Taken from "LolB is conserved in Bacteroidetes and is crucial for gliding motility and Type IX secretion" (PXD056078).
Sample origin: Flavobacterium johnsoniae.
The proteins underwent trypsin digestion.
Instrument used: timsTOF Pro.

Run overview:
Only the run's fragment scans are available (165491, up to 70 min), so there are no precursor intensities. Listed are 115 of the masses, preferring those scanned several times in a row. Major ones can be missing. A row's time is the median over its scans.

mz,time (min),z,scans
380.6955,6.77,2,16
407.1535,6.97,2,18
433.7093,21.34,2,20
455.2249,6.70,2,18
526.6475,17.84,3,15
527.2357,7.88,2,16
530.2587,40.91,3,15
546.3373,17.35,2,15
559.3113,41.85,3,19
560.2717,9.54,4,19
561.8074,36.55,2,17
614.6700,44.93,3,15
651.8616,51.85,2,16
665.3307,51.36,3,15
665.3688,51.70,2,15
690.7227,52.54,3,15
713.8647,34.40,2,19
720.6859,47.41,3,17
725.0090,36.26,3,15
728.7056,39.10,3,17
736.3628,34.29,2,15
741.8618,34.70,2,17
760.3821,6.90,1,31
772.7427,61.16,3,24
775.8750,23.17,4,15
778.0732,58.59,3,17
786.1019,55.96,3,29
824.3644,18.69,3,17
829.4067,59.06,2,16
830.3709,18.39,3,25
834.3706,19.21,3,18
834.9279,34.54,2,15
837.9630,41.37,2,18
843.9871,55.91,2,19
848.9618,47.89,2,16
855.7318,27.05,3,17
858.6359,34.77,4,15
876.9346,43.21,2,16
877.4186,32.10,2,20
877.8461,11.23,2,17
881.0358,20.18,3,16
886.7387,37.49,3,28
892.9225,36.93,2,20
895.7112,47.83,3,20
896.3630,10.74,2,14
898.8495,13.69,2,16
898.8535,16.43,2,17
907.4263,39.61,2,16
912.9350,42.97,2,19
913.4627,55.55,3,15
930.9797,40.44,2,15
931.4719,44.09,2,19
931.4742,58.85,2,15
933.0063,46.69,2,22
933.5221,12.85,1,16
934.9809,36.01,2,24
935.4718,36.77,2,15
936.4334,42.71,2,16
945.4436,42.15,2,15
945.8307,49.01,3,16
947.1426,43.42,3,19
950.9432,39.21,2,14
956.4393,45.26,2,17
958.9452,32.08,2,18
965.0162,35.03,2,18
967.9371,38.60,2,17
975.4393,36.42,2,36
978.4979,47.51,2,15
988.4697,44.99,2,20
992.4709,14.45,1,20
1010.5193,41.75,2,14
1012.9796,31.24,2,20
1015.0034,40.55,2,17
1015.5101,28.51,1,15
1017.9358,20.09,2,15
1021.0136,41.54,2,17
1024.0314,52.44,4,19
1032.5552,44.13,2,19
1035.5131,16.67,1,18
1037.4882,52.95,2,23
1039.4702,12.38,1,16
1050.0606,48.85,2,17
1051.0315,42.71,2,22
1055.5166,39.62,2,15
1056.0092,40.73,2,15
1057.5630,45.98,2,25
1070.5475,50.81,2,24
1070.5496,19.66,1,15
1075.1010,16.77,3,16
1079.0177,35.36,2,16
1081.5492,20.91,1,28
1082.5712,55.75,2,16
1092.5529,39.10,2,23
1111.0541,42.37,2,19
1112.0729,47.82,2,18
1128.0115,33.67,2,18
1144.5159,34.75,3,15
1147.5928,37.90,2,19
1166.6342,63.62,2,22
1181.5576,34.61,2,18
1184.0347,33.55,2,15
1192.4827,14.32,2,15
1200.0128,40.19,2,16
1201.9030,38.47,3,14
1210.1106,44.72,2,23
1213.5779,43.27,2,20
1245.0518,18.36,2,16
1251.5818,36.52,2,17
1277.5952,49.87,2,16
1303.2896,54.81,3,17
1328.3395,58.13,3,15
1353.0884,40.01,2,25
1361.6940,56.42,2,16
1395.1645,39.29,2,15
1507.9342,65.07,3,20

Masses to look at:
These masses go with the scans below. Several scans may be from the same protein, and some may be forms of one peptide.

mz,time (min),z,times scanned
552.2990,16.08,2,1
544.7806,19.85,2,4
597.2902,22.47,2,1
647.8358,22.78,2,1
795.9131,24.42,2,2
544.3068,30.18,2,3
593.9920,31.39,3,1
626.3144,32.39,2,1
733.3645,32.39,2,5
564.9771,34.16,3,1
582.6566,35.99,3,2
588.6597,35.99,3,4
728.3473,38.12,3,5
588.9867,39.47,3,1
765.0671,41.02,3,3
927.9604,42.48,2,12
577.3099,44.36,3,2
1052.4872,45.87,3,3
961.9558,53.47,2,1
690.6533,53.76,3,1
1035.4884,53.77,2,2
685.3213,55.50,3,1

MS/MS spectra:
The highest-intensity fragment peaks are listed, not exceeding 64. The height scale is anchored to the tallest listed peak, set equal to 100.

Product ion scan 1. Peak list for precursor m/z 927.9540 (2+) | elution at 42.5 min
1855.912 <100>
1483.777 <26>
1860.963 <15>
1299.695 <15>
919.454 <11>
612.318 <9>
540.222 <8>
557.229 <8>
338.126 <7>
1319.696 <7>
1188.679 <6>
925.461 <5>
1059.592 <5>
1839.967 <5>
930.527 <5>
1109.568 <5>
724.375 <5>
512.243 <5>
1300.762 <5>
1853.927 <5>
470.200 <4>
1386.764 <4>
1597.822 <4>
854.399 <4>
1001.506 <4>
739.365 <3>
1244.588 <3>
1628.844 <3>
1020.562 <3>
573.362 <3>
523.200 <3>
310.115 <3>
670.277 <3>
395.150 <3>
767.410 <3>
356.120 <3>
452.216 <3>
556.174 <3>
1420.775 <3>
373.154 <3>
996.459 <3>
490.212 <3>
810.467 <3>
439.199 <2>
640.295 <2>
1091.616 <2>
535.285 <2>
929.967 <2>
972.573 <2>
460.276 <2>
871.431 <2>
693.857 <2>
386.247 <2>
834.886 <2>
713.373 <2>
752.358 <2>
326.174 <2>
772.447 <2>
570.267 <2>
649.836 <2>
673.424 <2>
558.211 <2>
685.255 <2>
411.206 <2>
Matched peaks:
b5-NH3	356.12
b6	470.20
b7	557.23
y12++	649.84
y7	767.41
b10	854.40
p-NH3++	919.45
y9	1001.51
b14	1244.59
Top candidate: GGSGNPSPVTAYGVYLGMK, high

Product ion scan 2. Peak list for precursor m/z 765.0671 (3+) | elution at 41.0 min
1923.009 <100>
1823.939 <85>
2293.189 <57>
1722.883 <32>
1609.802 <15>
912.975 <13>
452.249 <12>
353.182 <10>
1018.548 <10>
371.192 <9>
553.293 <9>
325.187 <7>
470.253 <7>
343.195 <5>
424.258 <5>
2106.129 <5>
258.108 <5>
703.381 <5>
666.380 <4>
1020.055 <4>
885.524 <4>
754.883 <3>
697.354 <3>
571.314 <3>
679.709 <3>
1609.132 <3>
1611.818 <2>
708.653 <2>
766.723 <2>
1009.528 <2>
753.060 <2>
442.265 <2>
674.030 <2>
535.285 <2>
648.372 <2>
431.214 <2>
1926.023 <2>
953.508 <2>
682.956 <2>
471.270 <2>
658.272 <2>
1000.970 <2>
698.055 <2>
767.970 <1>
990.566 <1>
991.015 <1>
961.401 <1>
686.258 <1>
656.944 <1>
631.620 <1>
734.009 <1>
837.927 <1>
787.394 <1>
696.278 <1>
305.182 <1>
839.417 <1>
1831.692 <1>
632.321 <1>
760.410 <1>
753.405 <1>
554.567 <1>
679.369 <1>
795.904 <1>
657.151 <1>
Matched peaks:
b3	258.11
y3	305.18
a4	343.20
b4-H2O	353.18
b4	371.19
internal TITD	431.21
b5-H2O	452.25
b6-H2O	553.29
b6	571.31
b7-H2O	666.38
y18+++	679.37
y18+++ iso1	679.71
y13++	754.88
y18++	1018.55
y14	1609.80
y15	1722.88
y16	1823.94
y17	1923.01
p	2293.19
Top candidate: EGAIVTITDINEEKLYQAASK, high

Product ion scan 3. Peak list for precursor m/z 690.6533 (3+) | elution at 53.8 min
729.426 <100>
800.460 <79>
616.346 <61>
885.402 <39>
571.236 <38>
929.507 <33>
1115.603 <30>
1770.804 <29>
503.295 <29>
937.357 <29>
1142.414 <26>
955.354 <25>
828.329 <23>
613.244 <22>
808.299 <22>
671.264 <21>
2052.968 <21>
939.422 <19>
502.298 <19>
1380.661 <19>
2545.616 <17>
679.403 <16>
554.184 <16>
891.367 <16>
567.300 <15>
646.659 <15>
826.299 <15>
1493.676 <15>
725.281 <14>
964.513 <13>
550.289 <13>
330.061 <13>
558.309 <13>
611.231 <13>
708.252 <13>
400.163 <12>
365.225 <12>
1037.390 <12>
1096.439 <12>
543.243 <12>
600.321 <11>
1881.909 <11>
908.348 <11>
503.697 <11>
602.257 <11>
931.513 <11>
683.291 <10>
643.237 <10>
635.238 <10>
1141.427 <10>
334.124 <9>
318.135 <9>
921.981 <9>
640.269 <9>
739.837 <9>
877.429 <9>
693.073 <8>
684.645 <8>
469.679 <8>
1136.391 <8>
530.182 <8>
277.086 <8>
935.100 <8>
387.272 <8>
Matched peaks:
b2	334.12
y3	387.27
y4	502.30
b4	611.23
y5	616.35
p-H2O+++	684.65
b5-NH3	708.25
b5	725.28
y6	729.43
y7	800.46
b6-H2O	808.30
b7-CH4SO	891.37
y8	929.51
b7-H2O	937.36
b7	955.35
y9	1115.60
b8	1141.43
Top candidate: M(ox)WNYNTEWEALNDVLR, very high

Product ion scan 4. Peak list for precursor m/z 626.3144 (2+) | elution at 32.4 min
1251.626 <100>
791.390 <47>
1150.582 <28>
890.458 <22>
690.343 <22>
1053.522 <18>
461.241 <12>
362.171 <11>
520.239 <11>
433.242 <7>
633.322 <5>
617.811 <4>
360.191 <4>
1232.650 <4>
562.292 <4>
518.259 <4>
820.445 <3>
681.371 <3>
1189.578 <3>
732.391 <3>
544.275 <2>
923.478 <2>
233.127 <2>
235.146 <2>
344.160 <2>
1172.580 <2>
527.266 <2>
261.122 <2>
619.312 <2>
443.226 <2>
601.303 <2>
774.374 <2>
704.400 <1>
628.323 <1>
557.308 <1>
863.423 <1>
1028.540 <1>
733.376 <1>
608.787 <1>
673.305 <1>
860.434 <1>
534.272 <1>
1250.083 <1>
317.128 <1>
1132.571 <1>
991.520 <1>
Matched peaks:
internal PY-CO	233.13
internal PY	261.12
b3-H2O	344.16
internal PYV	360.19
b3	362.17
b4-H2O	443.23
b4	461.24
y9-H2O++	518.26
y4	520.24
y9++	527.27
b5-H2O	544.28
b5	562.29
b6-H2O	601.30
p-NH3++	617.81
b6	619.31
y5	633.32
y6	690.34
a7	704.40
b7	732.39
y7-NH3	774.37
y7	791.39
y8	890.46
y9	1053.52
y10-H2O	1132.57
y10	1150.58
p	1251.63
Top candidate: TPYVTGISEER, very high

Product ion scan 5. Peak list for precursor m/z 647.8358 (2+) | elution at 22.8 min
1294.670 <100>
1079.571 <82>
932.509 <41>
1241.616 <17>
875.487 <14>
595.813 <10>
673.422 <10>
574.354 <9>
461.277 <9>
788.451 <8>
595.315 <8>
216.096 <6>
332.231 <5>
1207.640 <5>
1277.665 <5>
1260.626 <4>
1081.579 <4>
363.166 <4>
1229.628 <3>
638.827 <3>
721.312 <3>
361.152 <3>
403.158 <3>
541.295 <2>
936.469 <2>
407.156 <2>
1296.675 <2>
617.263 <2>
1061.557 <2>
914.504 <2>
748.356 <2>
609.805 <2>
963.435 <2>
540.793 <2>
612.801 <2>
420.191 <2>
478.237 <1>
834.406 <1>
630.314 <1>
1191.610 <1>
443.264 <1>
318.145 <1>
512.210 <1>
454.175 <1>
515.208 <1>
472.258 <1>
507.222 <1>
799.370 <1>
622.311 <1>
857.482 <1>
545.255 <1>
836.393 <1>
Matched peaks:
b2	216.10
y3	332.23
b3	363.17
b4-NH3	403.16
internal FGSD	407.16
b4	420.19
y4-H2O	443.26
y4	461.28
b5	507.22
y5	574.35
y11-H2O++	595.32
y11-NH3++	595.81
p-H2O++	638.83
y6	673.42
b7	721.31
y7	788.45
b8	834.41
y8-H2O	857.48
y8	875.49
y9-H2O	914.50
y9	932.51
b9	963.44
y10-H2O	1061.56
y10	1079.57
y11	1207.64
p	1294.67
Top candidate: SQFGSDVLEGKK, very high

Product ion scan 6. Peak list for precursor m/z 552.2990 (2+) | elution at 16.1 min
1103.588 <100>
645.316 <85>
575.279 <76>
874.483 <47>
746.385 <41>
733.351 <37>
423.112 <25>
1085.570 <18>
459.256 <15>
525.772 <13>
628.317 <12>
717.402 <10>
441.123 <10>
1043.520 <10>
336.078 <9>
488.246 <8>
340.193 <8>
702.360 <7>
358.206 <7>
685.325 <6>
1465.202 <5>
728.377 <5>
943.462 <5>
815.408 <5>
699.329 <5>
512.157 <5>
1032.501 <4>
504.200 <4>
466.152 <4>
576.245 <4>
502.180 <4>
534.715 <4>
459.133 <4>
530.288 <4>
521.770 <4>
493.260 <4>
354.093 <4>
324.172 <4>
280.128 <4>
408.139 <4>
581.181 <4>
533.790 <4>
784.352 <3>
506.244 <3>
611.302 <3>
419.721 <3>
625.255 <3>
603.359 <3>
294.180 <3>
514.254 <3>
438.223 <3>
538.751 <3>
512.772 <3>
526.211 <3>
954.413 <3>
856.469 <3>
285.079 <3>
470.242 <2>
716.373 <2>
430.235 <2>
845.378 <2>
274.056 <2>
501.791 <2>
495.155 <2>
Matched peaks:
b3-H2O	340.19
b3	358.21
b4	459.26
y8-NH3++	493.26
y5-NH3	628.32
y6-H2O	728.38
y6	746.39
y7-H2O	856.47
y7	874.48
p	1103.59
Top candidate: TQKTPELMR, high

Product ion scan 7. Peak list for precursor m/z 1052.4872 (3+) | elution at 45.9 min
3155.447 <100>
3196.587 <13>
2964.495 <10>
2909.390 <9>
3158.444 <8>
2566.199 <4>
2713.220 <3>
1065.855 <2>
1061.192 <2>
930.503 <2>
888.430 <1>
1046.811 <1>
Matched peaks:
b8	888.43
p-NH3+++	1046.81
y22	2566.20
y23	2713.22
y25	2909.39
p	3155.45
Top candidate: MDPVFGQLSFDDHEQIVFC(cam)NDKDTGLK, low

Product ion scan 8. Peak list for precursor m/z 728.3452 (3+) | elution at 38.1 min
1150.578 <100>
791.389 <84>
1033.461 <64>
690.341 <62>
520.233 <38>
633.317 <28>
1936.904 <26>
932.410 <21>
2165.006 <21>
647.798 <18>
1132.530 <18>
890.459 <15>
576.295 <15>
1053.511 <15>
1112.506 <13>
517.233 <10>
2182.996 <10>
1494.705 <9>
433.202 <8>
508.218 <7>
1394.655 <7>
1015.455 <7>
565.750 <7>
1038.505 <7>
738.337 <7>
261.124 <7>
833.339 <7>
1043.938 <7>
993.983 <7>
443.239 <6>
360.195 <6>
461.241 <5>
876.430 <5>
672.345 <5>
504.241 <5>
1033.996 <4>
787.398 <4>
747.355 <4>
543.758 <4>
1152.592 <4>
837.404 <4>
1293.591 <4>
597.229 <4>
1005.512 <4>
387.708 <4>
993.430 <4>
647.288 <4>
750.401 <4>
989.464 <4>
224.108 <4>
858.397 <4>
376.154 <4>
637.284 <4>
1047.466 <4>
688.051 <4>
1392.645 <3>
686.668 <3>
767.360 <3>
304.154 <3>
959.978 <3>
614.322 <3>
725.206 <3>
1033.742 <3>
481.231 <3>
Against scan 4, this peptide measures about 931.40 Da heavier. The peaks in common include scan 4's y4, y5, y6, y7, y8, y9 and y10. Shifted by that mass: scan 4's b3 to 1293.59 (b11 here), b4 to 1392.65 (b12 here).
Matched peaks:
internal PY	261.12
y3	433.20
internal VTPY	461.24
b9++	517.23
y4	520.23
b10++	565.75
y5	633.32
b11++	647.29
y6	690.34
b13-H2O++	738.34
b13++	747.36
b14-NH3++	767.36
y7	791.39
b7	833.34
y8	890.46
b8	932.41
y17-H2O++	959.98
b9-H2O	1015.46
b9	1033.46
y9	1053.51
b10-H2O	1112.51
y10	1150.58
b11	1293.59
b12	1392.65
Top candidate: DMDTVRDVTPYVTGISEER, very high

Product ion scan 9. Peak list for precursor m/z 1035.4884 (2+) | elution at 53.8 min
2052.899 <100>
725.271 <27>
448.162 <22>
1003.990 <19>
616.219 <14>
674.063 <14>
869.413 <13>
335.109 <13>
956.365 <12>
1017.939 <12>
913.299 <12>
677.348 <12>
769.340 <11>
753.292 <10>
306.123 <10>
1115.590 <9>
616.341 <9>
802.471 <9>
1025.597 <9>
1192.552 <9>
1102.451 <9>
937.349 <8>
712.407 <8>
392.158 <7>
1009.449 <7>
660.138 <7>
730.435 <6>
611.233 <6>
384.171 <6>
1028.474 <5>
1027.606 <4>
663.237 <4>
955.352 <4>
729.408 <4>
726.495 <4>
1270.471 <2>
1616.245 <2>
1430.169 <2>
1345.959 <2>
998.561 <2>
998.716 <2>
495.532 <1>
Same neutral mass as scan 3, at another charge and at about the same time. Recurring here: scan 3's b4, b5, b7, y5 and y9.
Matched peaks:
a2	306.12
internal NYN	392.16
b3	448.16
b4	611.23
y5	616.34
y6-NH3	712.41
b5	725.27
b7-H2O	937.35
b7	955.35
y9	1115.59
b9	1270.47
Top candidate: M(ox)WNYNTEWEALNDVLR, high

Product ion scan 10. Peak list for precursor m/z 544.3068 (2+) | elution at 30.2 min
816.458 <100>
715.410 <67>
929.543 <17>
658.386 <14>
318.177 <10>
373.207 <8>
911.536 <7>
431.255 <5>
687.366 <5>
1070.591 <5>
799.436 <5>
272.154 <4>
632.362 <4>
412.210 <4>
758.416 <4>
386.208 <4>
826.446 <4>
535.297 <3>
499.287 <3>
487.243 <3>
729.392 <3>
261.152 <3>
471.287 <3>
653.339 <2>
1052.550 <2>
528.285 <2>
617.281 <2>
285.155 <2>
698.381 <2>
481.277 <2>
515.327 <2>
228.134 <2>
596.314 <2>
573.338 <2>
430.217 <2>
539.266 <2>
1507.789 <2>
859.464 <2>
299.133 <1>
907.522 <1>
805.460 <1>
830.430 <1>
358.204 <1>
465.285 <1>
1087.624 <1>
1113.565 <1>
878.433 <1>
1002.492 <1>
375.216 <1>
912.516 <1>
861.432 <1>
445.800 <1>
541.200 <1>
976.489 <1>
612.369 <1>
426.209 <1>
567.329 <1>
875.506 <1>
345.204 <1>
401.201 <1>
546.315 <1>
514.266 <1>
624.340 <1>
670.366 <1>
Matched peaks:
internal LN	228.13
y3	261.15
internal GLN	285.16
y4	318.18
y8++	358.20
b4	373.21
y5	431.26
y6-NH3	528.29
p-H2O++	535.30
y7	658.39
y8-NH3	698.38
y8	715.41
y9-NH3	799.44
y9	816.46
y10-H2O	911.54
y10-NH3	912.52
y10	929.54
Top candidate: SAITGLNIGGGK, very high

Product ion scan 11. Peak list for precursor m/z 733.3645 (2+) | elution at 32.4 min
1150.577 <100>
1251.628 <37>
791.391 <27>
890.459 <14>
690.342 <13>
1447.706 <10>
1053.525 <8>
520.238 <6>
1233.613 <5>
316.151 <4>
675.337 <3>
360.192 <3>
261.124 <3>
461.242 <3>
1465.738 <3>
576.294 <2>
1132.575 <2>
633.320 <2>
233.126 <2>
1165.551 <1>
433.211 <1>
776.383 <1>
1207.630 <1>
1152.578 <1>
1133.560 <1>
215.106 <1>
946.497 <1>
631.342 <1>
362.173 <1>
Compared with scan 4, the neutral mass is about 214.10 Da heavier. The peaks in common include scan 4's y4, y5, y6, y7, y8, y9 and y10. Shifted by that mass: that scan's b4 to 675.34 (b6 here), b5 to 776.38 (b7 here), b7 to 946.50 (b9 here).
Matched peaks:
b2	215.11
internal PY	261.12
b3	316.15
internal PYV	360.19
internal TPY	362.17
y3	433.21
internal VTPY	461.24
y4	520.24
y5	633.32
b6	675.34
y6	690.34
b7	776.38
y7	791.39
y8	890.46
b9	946.50
y9	1053.53
y10-H2O	1132.58
y10-NH3	1133.56
y10	1150.58
y11-H2O	1233.61
y11	1251.63
Top candidate: DVTPYVTGISEER, very high

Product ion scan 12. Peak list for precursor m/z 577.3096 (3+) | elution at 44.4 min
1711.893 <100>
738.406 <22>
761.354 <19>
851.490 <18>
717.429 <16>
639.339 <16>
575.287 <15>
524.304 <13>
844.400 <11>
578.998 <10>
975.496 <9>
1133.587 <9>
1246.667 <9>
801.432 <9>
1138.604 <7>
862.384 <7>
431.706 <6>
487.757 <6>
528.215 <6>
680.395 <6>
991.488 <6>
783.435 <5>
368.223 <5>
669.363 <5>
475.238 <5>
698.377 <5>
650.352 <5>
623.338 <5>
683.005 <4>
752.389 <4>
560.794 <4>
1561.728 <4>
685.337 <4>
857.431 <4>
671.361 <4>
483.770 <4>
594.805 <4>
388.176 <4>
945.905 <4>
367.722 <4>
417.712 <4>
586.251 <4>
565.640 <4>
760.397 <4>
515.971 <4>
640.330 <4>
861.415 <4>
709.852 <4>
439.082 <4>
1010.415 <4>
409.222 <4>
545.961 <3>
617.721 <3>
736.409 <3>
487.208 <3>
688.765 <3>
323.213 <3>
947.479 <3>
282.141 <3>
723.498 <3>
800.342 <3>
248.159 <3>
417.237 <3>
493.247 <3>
Matched peaks:
y2	248.16
b3-NH3	282.14
y7-H2O++	417.24
b9-NH3++	431.71
b5-H2O	475.24
b10-H2O++	487.76
b5	493.25
y4	524.30
y10-H2O++	560.79
b6-NH3	575.29
b12-H2O++	594.81
y5	639.34
b13++	685.34
y6	738.41
b8-NH3	761.35
y15++	801.43
y7	851.49
b9-H2O	861.42
b10-NH3	975.50
y10	1138.60
Top candidate: QGIGHVGETLVDYLTK, very high

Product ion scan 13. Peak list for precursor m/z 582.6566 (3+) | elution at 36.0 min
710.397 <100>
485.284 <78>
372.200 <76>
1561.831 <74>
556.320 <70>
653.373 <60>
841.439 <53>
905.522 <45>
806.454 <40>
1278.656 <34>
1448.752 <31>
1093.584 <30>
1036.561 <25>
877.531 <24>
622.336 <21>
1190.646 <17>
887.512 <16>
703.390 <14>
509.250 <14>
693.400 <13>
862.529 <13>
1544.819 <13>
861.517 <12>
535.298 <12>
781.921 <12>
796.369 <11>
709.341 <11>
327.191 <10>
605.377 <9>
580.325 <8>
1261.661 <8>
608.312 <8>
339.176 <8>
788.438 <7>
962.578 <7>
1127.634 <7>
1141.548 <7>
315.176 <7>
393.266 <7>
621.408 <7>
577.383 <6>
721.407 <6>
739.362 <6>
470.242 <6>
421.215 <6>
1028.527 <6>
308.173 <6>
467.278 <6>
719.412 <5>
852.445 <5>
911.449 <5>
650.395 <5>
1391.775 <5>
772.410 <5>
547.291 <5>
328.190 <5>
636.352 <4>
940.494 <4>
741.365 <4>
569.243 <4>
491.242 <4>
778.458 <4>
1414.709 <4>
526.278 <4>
Matched peaks:
internal GIH	308.17
y3	315.18
y7++	327.19
y4	372.20
y5-H2O	467.28
y5	485.28
b11++	547.29
y6	556.32
a6	577.38
b6	605.38
b13-H2O++	622.34
y7-NH3	636.35
y7	653.37
y8	710.40
b7	719.41
y16-H2O++	772.41
a8	778.46
b8-H2O	788.44
b8	806.45
y9	841.44
a9	877.53
b9-H2O	887.51
b9	905.52
y10	940.49
b10	1036.56
b11	1093.58
b12	1190.65
b13	1261.66
y15	1448.75
y16-NH3	1544.82
y16	1561.83
Top candidate: AIIGIHNSVMGPALGGT(-h2o)R, high

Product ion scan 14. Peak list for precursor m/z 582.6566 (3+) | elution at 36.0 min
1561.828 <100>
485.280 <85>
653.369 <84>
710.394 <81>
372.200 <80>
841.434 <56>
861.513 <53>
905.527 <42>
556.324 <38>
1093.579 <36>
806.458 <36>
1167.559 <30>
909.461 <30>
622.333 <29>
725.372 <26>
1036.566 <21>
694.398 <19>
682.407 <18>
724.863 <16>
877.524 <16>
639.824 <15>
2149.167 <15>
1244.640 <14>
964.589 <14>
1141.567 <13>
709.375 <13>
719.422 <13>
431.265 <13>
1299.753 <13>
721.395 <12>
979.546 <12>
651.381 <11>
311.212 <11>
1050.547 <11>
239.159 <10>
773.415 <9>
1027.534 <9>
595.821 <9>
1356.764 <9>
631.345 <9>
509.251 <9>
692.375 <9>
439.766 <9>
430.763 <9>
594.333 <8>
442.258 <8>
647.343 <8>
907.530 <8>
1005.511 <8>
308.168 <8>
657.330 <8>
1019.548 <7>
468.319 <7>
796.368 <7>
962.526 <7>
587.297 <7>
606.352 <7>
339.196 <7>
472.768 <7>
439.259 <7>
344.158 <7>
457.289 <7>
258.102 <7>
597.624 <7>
The same precursor as scan 13 and at about the same time. Shared peaks include that scan's b11, y4, y5, y6, y7, y8, y9 and y16.
Matched peaks:
y4	372.20
b5	468.32
y5	485.28
y6	556.32
b12-NH3++	587.30
b12++	595.82
b13-H2O++	622.33
b13++	631.35
y13++	639.82
y7	653.37
y8-H2O	692.38
y8	710.39
b7	719.42
y15++	724.86
b8	806.46
y9	841.43
a9	877.52
b9	905.53
b10-NH3	1019.55
y11	1027.53
b10	1036.57
b11	1093.58
y12	1141.57
b13-NH3	1244.64
b14-H2O	1356.76
y16	1561.83
Top candidate: AIIGIHNSVMGPALGGT(-h2o)R, high

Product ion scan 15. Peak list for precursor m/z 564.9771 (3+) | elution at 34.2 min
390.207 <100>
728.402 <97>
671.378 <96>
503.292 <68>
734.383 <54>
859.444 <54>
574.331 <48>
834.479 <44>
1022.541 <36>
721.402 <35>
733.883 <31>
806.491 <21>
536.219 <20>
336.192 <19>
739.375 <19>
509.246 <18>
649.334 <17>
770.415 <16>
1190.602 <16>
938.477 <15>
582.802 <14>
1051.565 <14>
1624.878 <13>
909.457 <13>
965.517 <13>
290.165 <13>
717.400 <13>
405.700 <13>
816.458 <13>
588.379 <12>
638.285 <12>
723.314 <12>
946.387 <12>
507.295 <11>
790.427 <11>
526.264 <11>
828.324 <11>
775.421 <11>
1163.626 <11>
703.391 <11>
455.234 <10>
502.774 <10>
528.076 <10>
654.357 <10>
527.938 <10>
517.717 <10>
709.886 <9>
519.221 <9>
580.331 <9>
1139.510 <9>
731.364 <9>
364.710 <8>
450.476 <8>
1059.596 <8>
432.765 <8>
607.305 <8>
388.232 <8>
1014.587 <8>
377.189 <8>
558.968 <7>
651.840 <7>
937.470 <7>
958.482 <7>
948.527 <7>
Matched peaks:
y7++	336.19
y8++	364.71
y4	390.21
b10-H2O++	502.77
y5	503.29
p-H2O+++	558.97
y6	574.33
y7-NH3	654.36
y7	671.38
b7-H2O	717.40
y8	728.40
y15++	733.88
y15++ iso1	734.38
y16++	790.43
b8-H2O	816.46
b8	834.48
y9	859.44
b9	965.52
b10	1022.54
Top candidate: IIGIHNSVMGPALGGTR, very high

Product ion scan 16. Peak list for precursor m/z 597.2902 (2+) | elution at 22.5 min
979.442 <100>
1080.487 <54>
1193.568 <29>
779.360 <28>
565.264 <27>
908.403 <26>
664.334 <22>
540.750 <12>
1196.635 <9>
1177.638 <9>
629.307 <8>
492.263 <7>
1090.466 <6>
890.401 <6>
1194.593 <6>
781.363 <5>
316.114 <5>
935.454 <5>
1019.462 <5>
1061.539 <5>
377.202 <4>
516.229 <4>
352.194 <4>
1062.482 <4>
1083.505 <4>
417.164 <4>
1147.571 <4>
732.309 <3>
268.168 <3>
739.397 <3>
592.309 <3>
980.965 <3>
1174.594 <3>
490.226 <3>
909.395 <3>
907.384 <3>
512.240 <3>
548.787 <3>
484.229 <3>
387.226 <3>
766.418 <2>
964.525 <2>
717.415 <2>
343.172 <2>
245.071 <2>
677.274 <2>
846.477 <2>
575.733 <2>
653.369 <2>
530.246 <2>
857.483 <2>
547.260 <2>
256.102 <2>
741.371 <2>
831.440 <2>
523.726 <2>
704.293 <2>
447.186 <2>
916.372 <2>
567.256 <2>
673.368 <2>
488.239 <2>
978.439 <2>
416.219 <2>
Matched peaks:
b3-H2O	268.17
internal AED	316.11
y3	377.20
internal TAED	417.16
y9++	490.23
b5-H2O	512.24
b5	530.25
y10++	540.75
y5-H2O	547.26
y5	565.26
b6	629.31
y6	664.33
y7	779.36
y8-H2O	890.40
y8	908.40
y9	979.44
y10-H2O	1062.48
y10	1080.49
p	1193.57
Top candidate: ITAEDVGMETK, very high

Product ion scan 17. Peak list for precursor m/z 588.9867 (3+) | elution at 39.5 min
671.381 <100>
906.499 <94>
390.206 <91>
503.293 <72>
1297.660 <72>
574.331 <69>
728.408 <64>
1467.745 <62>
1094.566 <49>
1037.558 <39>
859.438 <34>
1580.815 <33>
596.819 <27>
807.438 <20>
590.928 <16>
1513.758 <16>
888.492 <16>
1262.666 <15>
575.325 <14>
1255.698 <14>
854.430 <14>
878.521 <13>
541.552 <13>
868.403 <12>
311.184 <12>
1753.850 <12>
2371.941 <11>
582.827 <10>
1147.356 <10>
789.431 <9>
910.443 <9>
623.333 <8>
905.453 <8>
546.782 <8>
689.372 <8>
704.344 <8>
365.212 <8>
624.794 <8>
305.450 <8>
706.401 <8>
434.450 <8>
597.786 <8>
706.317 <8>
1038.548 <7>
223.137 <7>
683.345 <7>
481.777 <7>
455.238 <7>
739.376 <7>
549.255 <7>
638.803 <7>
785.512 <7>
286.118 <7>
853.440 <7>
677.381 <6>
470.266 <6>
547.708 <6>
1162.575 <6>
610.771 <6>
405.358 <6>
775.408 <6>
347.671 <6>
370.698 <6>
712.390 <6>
Relative to scan 15, this peptide measures about 72.03 Da heavier. The peaks in common include scan 15's y4, y5, y6, y7, y8 and y9. Moved by the same mass: scan 15's b8 to 906.50 (b9 here), b9 to 1037.56 (b10 here), b10 to 1094.57 (b11 here).
Matched peaks:
y4	390.21
y5	503.29
y6	574.33
y7	671.38
y8	728.41
b8-H2O	789.43
b8	807.44
y9	859.44
b9-H2O	888.49
b9	906.50
b10	1037.56
b11	1094.57
b13	1262.67
y15	1467.75
y16	1580.82
Top candidate: AIIGIHN(deam)SVMGPALGGTR, high

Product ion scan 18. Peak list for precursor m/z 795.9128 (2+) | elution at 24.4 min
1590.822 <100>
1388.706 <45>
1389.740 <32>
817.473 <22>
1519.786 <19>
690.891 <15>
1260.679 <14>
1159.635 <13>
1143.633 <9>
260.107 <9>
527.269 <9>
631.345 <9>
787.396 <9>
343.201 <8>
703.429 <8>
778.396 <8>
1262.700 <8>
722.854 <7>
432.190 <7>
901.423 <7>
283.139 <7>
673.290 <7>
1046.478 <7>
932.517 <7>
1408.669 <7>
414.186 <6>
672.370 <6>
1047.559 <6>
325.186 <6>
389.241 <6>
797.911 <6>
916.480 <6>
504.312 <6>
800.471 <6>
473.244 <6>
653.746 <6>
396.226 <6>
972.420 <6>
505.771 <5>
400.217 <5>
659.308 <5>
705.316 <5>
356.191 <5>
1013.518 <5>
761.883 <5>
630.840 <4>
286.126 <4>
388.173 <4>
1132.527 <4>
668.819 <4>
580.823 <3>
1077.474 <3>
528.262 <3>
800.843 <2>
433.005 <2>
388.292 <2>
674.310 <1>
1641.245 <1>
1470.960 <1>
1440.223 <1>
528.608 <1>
Matched peaks:
b3	260.11
y3	388.29
internal ATIN	400.22
b5-H2O	414.19
b5	432.19
b6-H2O	527.27
y11++	630.84
b7	659.31
y6	703.43
b14++	722.85
p-NH3++	787.40
y7	817.47
y8	932.52
b10-NH3	972.42
y10	1159.64
y11	1260.68
y14	1519.79
p	1590.82
Top candidate: AMGATINDNTVDKIK, very high

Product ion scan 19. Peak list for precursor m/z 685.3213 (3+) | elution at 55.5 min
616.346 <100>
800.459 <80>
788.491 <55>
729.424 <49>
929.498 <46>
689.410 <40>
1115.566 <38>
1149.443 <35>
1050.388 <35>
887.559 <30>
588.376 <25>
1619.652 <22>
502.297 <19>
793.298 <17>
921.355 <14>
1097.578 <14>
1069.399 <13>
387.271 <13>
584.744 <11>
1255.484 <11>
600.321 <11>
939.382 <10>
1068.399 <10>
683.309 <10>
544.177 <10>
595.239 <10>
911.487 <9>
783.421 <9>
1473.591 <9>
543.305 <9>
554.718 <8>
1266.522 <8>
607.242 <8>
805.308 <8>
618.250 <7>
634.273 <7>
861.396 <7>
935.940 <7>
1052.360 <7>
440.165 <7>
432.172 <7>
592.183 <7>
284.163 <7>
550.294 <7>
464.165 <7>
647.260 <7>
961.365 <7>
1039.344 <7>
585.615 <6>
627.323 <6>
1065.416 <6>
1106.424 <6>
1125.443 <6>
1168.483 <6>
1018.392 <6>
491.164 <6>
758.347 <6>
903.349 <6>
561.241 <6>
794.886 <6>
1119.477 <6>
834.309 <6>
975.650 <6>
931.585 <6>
Relative to scan 3, the neutral mass is about 16.00 Da lighter. The peaks in common include scan 3's y3, y4, y5, y6, y7 and y8. Moved by the same mass: scan 3's b4 to 595.24, b8 to 1125.44.
Matched peaks:
y3	387.27
b3	432.17
y4	502.30
b4	595.24
y5	616.35
y6	729.42
y7-NH3	783.42
b6-NH3	793.30
y7	800.46
y8-H2O	911.49
b7-H2O	921.36
y8	929.50
b7	939.38
y9-H2O	1097.58
y9	1115.57
b8	1125.44
Top candidate: MWNYNTEWEALNDVLR, very high

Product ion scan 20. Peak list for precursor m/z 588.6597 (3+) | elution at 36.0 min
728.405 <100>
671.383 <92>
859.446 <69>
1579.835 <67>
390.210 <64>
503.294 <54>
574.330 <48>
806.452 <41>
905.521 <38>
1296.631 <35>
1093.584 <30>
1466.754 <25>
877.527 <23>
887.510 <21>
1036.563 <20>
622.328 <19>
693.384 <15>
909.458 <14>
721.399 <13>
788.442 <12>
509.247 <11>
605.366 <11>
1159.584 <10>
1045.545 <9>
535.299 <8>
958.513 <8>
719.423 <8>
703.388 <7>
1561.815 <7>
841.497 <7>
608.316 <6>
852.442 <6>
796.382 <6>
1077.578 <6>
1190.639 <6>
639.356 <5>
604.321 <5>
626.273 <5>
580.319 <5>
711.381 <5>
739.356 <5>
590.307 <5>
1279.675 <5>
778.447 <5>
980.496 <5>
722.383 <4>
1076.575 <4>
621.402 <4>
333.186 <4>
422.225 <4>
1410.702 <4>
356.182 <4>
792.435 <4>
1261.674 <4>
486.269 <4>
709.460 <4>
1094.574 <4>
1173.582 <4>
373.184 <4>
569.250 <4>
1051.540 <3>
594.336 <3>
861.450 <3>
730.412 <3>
Against scan 17, the neutral mass is about 0.98 Da lighter. Recurring here: scan 17's y4, y5, y6, y7, y8 and y9. Moved by the same mass: scan 17's b8 to 806.45, b9 to 905.52, b10 to 1036.56, b11 to 1093.58, b13 to 1261.67.
Matched peaks:
y3	333.19
y4-NH3	373.18
y4	390.21
y5-NH3	486.27
y5	503.29
y6	574.33
y7	671.38
y8-NH3	711.38
b7	719.42
y8	728.41
b8-H2O	788.44
b8	806.45
y9	859.45
a9	877.53
b9-H2O	887.51
b9	905.52
y10	958.51
b10	1036.56
y11	1045.55
b11	1093.58
y12	1159.58
b12	1190.64
b13	1261.67
y15	1466.75
y16-H2O	1561.82
y16	1579.84
Top candidate: AIIGIHNSVMGPALGGTR, very high

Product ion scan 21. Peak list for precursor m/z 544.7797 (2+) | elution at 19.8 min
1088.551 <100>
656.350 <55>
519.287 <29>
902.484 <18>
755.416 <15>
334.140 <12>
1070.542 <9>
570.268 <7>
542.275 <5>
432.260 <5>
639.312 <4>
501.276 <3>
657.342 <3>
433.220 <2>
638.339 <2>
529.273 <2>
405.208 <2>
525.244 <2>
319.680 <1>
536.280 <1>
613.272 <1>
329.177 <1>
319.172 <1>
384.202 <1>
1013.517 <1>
Matched peaks:
y3	319.17
b3	334.14
internal FVH	384.20
y4	432.26
y5-H2O	501.28
y5	519.29
a5	542.28
b5	570.27
y6-H2O	638.34
y6	656.35
y7	755.42
y8	902.48
y9-H2O	1013.52
p	1088.55
Top candidate: GEFVHSLSGR, very high

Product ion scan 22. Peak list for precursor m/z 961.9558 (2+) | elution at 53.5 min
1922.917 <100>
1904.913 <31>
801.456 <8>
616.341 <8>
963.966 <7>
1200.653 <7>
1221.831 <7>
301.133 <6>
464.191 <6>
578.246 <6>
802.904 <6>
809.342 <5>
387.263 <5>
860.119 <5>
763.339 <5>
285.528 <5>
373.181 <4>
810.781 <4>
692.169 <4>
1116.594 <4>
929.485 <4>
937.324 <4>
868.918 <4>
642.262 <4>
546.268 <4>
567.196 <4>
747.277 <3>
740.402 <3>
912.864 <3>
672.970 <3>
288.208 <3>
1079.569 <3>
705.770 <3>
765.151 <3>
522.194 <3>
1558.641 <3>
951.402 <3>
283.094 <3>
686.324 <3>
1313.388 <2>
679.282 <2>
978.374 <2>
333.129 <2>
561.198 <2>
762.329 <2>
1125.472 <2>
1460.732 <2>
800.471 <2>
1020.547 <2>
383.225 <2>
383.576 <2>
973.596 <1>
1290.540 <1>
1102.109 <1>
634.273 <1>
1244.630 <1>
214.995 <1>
Relative to scan 19, the neutral mass is about 131.05 Da lighter. The peaks in common include that scan's y5 and y7. Shifted by that mass: scan 19's b3 to 301.13 (b2 here), b4 to 464.19 (b3 here).
Matched peaks:
y2	288.21
b2	301.13
b3	464.19
b4	578.25
y5	616.34
b5	679.28
y7	800.47
y13-H2O++	802.90
y14++	868.92
y10	1244.63
b10-NH3	1290.54
p	1922.92
Top candidate: WNYNTEWEALNDVLR, moderate

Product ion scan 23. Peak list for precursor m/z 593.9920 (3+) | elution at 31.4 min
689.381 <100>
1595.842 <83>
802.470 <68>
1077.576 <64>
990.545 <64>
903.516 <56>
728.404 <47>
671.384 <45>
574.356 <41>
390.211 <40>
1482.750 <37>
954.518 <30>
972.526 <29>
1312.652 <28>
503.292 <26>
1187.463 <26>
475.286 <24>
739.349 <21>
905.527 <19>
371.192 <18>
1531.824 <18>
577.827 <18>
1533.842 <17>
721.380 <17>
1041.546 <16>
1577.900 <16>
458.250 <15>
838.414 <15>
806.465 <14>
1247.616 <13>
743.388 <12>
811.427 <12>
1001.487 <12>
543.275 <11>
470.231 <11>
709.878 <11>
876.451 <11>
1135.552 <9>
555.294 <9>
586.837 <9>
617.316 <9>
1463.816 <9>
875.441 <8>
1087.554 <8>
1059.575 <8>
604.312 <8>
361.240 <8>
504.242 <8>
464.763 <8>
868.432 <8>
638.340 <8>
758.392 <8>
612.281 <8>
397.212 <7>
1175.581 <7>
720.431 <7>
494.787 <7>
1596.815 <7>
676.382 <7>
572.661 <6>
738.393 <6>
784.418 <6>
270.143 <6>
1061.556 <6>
Relative to scan 20, the neutral mass is about 16.00 Da heavier. Recurring here: scan 20's b8, b9, y4, y5, y7 and y8. Shifted by that mass: scan 20's y9 to 875.44, y11 to 1061.56, y12 to 1175.58, y15 to 1482.75, y16 to 1595.84.
Matched peaks:
y4	390.21
y5	503.29
b11++	555.29
p-CH4SO+++	572.66
y7	671.38
y8	728.40
b8	806.47
y9	875.44
b9	905.53
y11	1061.56
y12	1175.58
y13	1312.65
y15	1482.75
y16	1595.84
Top candidate: AIIGIHNSVM(ox)GPALGGTR, very high

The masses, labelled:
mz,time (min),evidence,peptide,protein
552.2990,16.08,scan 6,TQKTPELMR,Leucine dehydrogenase (A0A1M5PV76)
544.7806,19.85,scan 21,GEFVHSLSGR,Leucine dehydrogenase (A0A1M5PV76)
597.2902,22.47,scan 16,ITAEDVGMETK,Leucine dehydrogenase (A0A1M5PV76)
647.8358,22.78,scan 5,SQFGSDVLEGKK,Leucine dehydrogenase (A0A1M5PV76)
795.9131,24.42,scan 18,AMGATINDNTVDKIK,Leucine dehydrogenase (A0A1M5PV76)
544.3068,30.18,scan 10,SAITGLNIGGGK,Leucine dehydrogenase (A0A1M5PV76)
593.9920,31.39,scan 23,AIIGIHNSVM(ox)GPALGGTR,Leucine dehydrogenase (A0A1M5PV76)
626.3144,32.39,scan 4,TPYVTGISEER,Leucine dehydrogenase (A0A1M5PV76)
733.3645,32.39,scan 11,DVTPYVTGISEER,Leucine dehydrogenase (A0A1M5PV76)
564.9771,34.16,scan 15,IIGIHNSVMGPALGGTR,Leucine dehydrogenase (A0A1M5PV76)
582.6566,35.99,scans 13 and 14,AIIGIHNSVMGPALGGT(-h2o)R,Leucine dehydrogenase (A0A1M5PV76)
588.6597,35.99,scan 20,AIIGIHNSVMGPALGGTR,Leucine dehydrogenase (A0A1M5PV76)
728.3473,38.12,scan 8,DMDTVRDVTPYVTGISEER,Leucine dehydrogenase (A0A1M5PV76)
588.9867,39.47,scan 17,AIIGIHN(deam)SVMGPALGGTR,Leucine dehydrogenase (A0A1M5PV76)
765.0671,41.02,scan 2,EGAIVTITDINEEKLYQAASK,Leucine dehydrogenase (A0A1M5PV76)
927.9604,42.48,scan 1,GGSGNPSPVTAYGVYLGMK,Leucine dehydrogenase (A0A1M5PV76)
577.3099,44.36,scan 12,QGIGHVGETLVDYLTK,Leucine dehydrogenase (A0A1M5PV76)
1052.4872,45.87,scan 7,MDPVFGQLSFDDHEQIVFC(cam)NDKDTGLK (uncertain),"Leucine dehydrogenase (A0A1M5PV76), if the peptide is right"
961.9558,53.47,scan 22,WNYNTEWEALNDVLR (uncertain),"Leucine dehydrogenase (A0A1M5PV76), if the peptide is right"
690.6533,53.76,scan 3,M(ox)WNYNTEWEALNDVLR,Leucine dehydrogenase (A0A1M5PV76)
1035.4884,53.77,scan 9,M(ox)WNYNTEWEALNDVLR,Leucine dehydrogenase (A0A1M5PV76)
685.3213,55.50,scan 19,MWNYNTEWEALNDVLR,Leucine dehydrogenase (A0A1M5PV76)

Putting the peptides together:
- Scans 1, 2, 3, 4, 5, 6, 8, 9, 10, 11, 12, 13, 14, 15, 16, 17, 18, 19, 20, 21 and 23: 15 peptides of Leucine dehydrogenase (SAMN05444388_10660, A0A1M5PV76). These scans cover residues 66-99, 108-119, 128-136, 139-148, 150-198, 203-214, 218-254 and 277-291 of its 393 residues. Scans 7 and 22 may belong here too.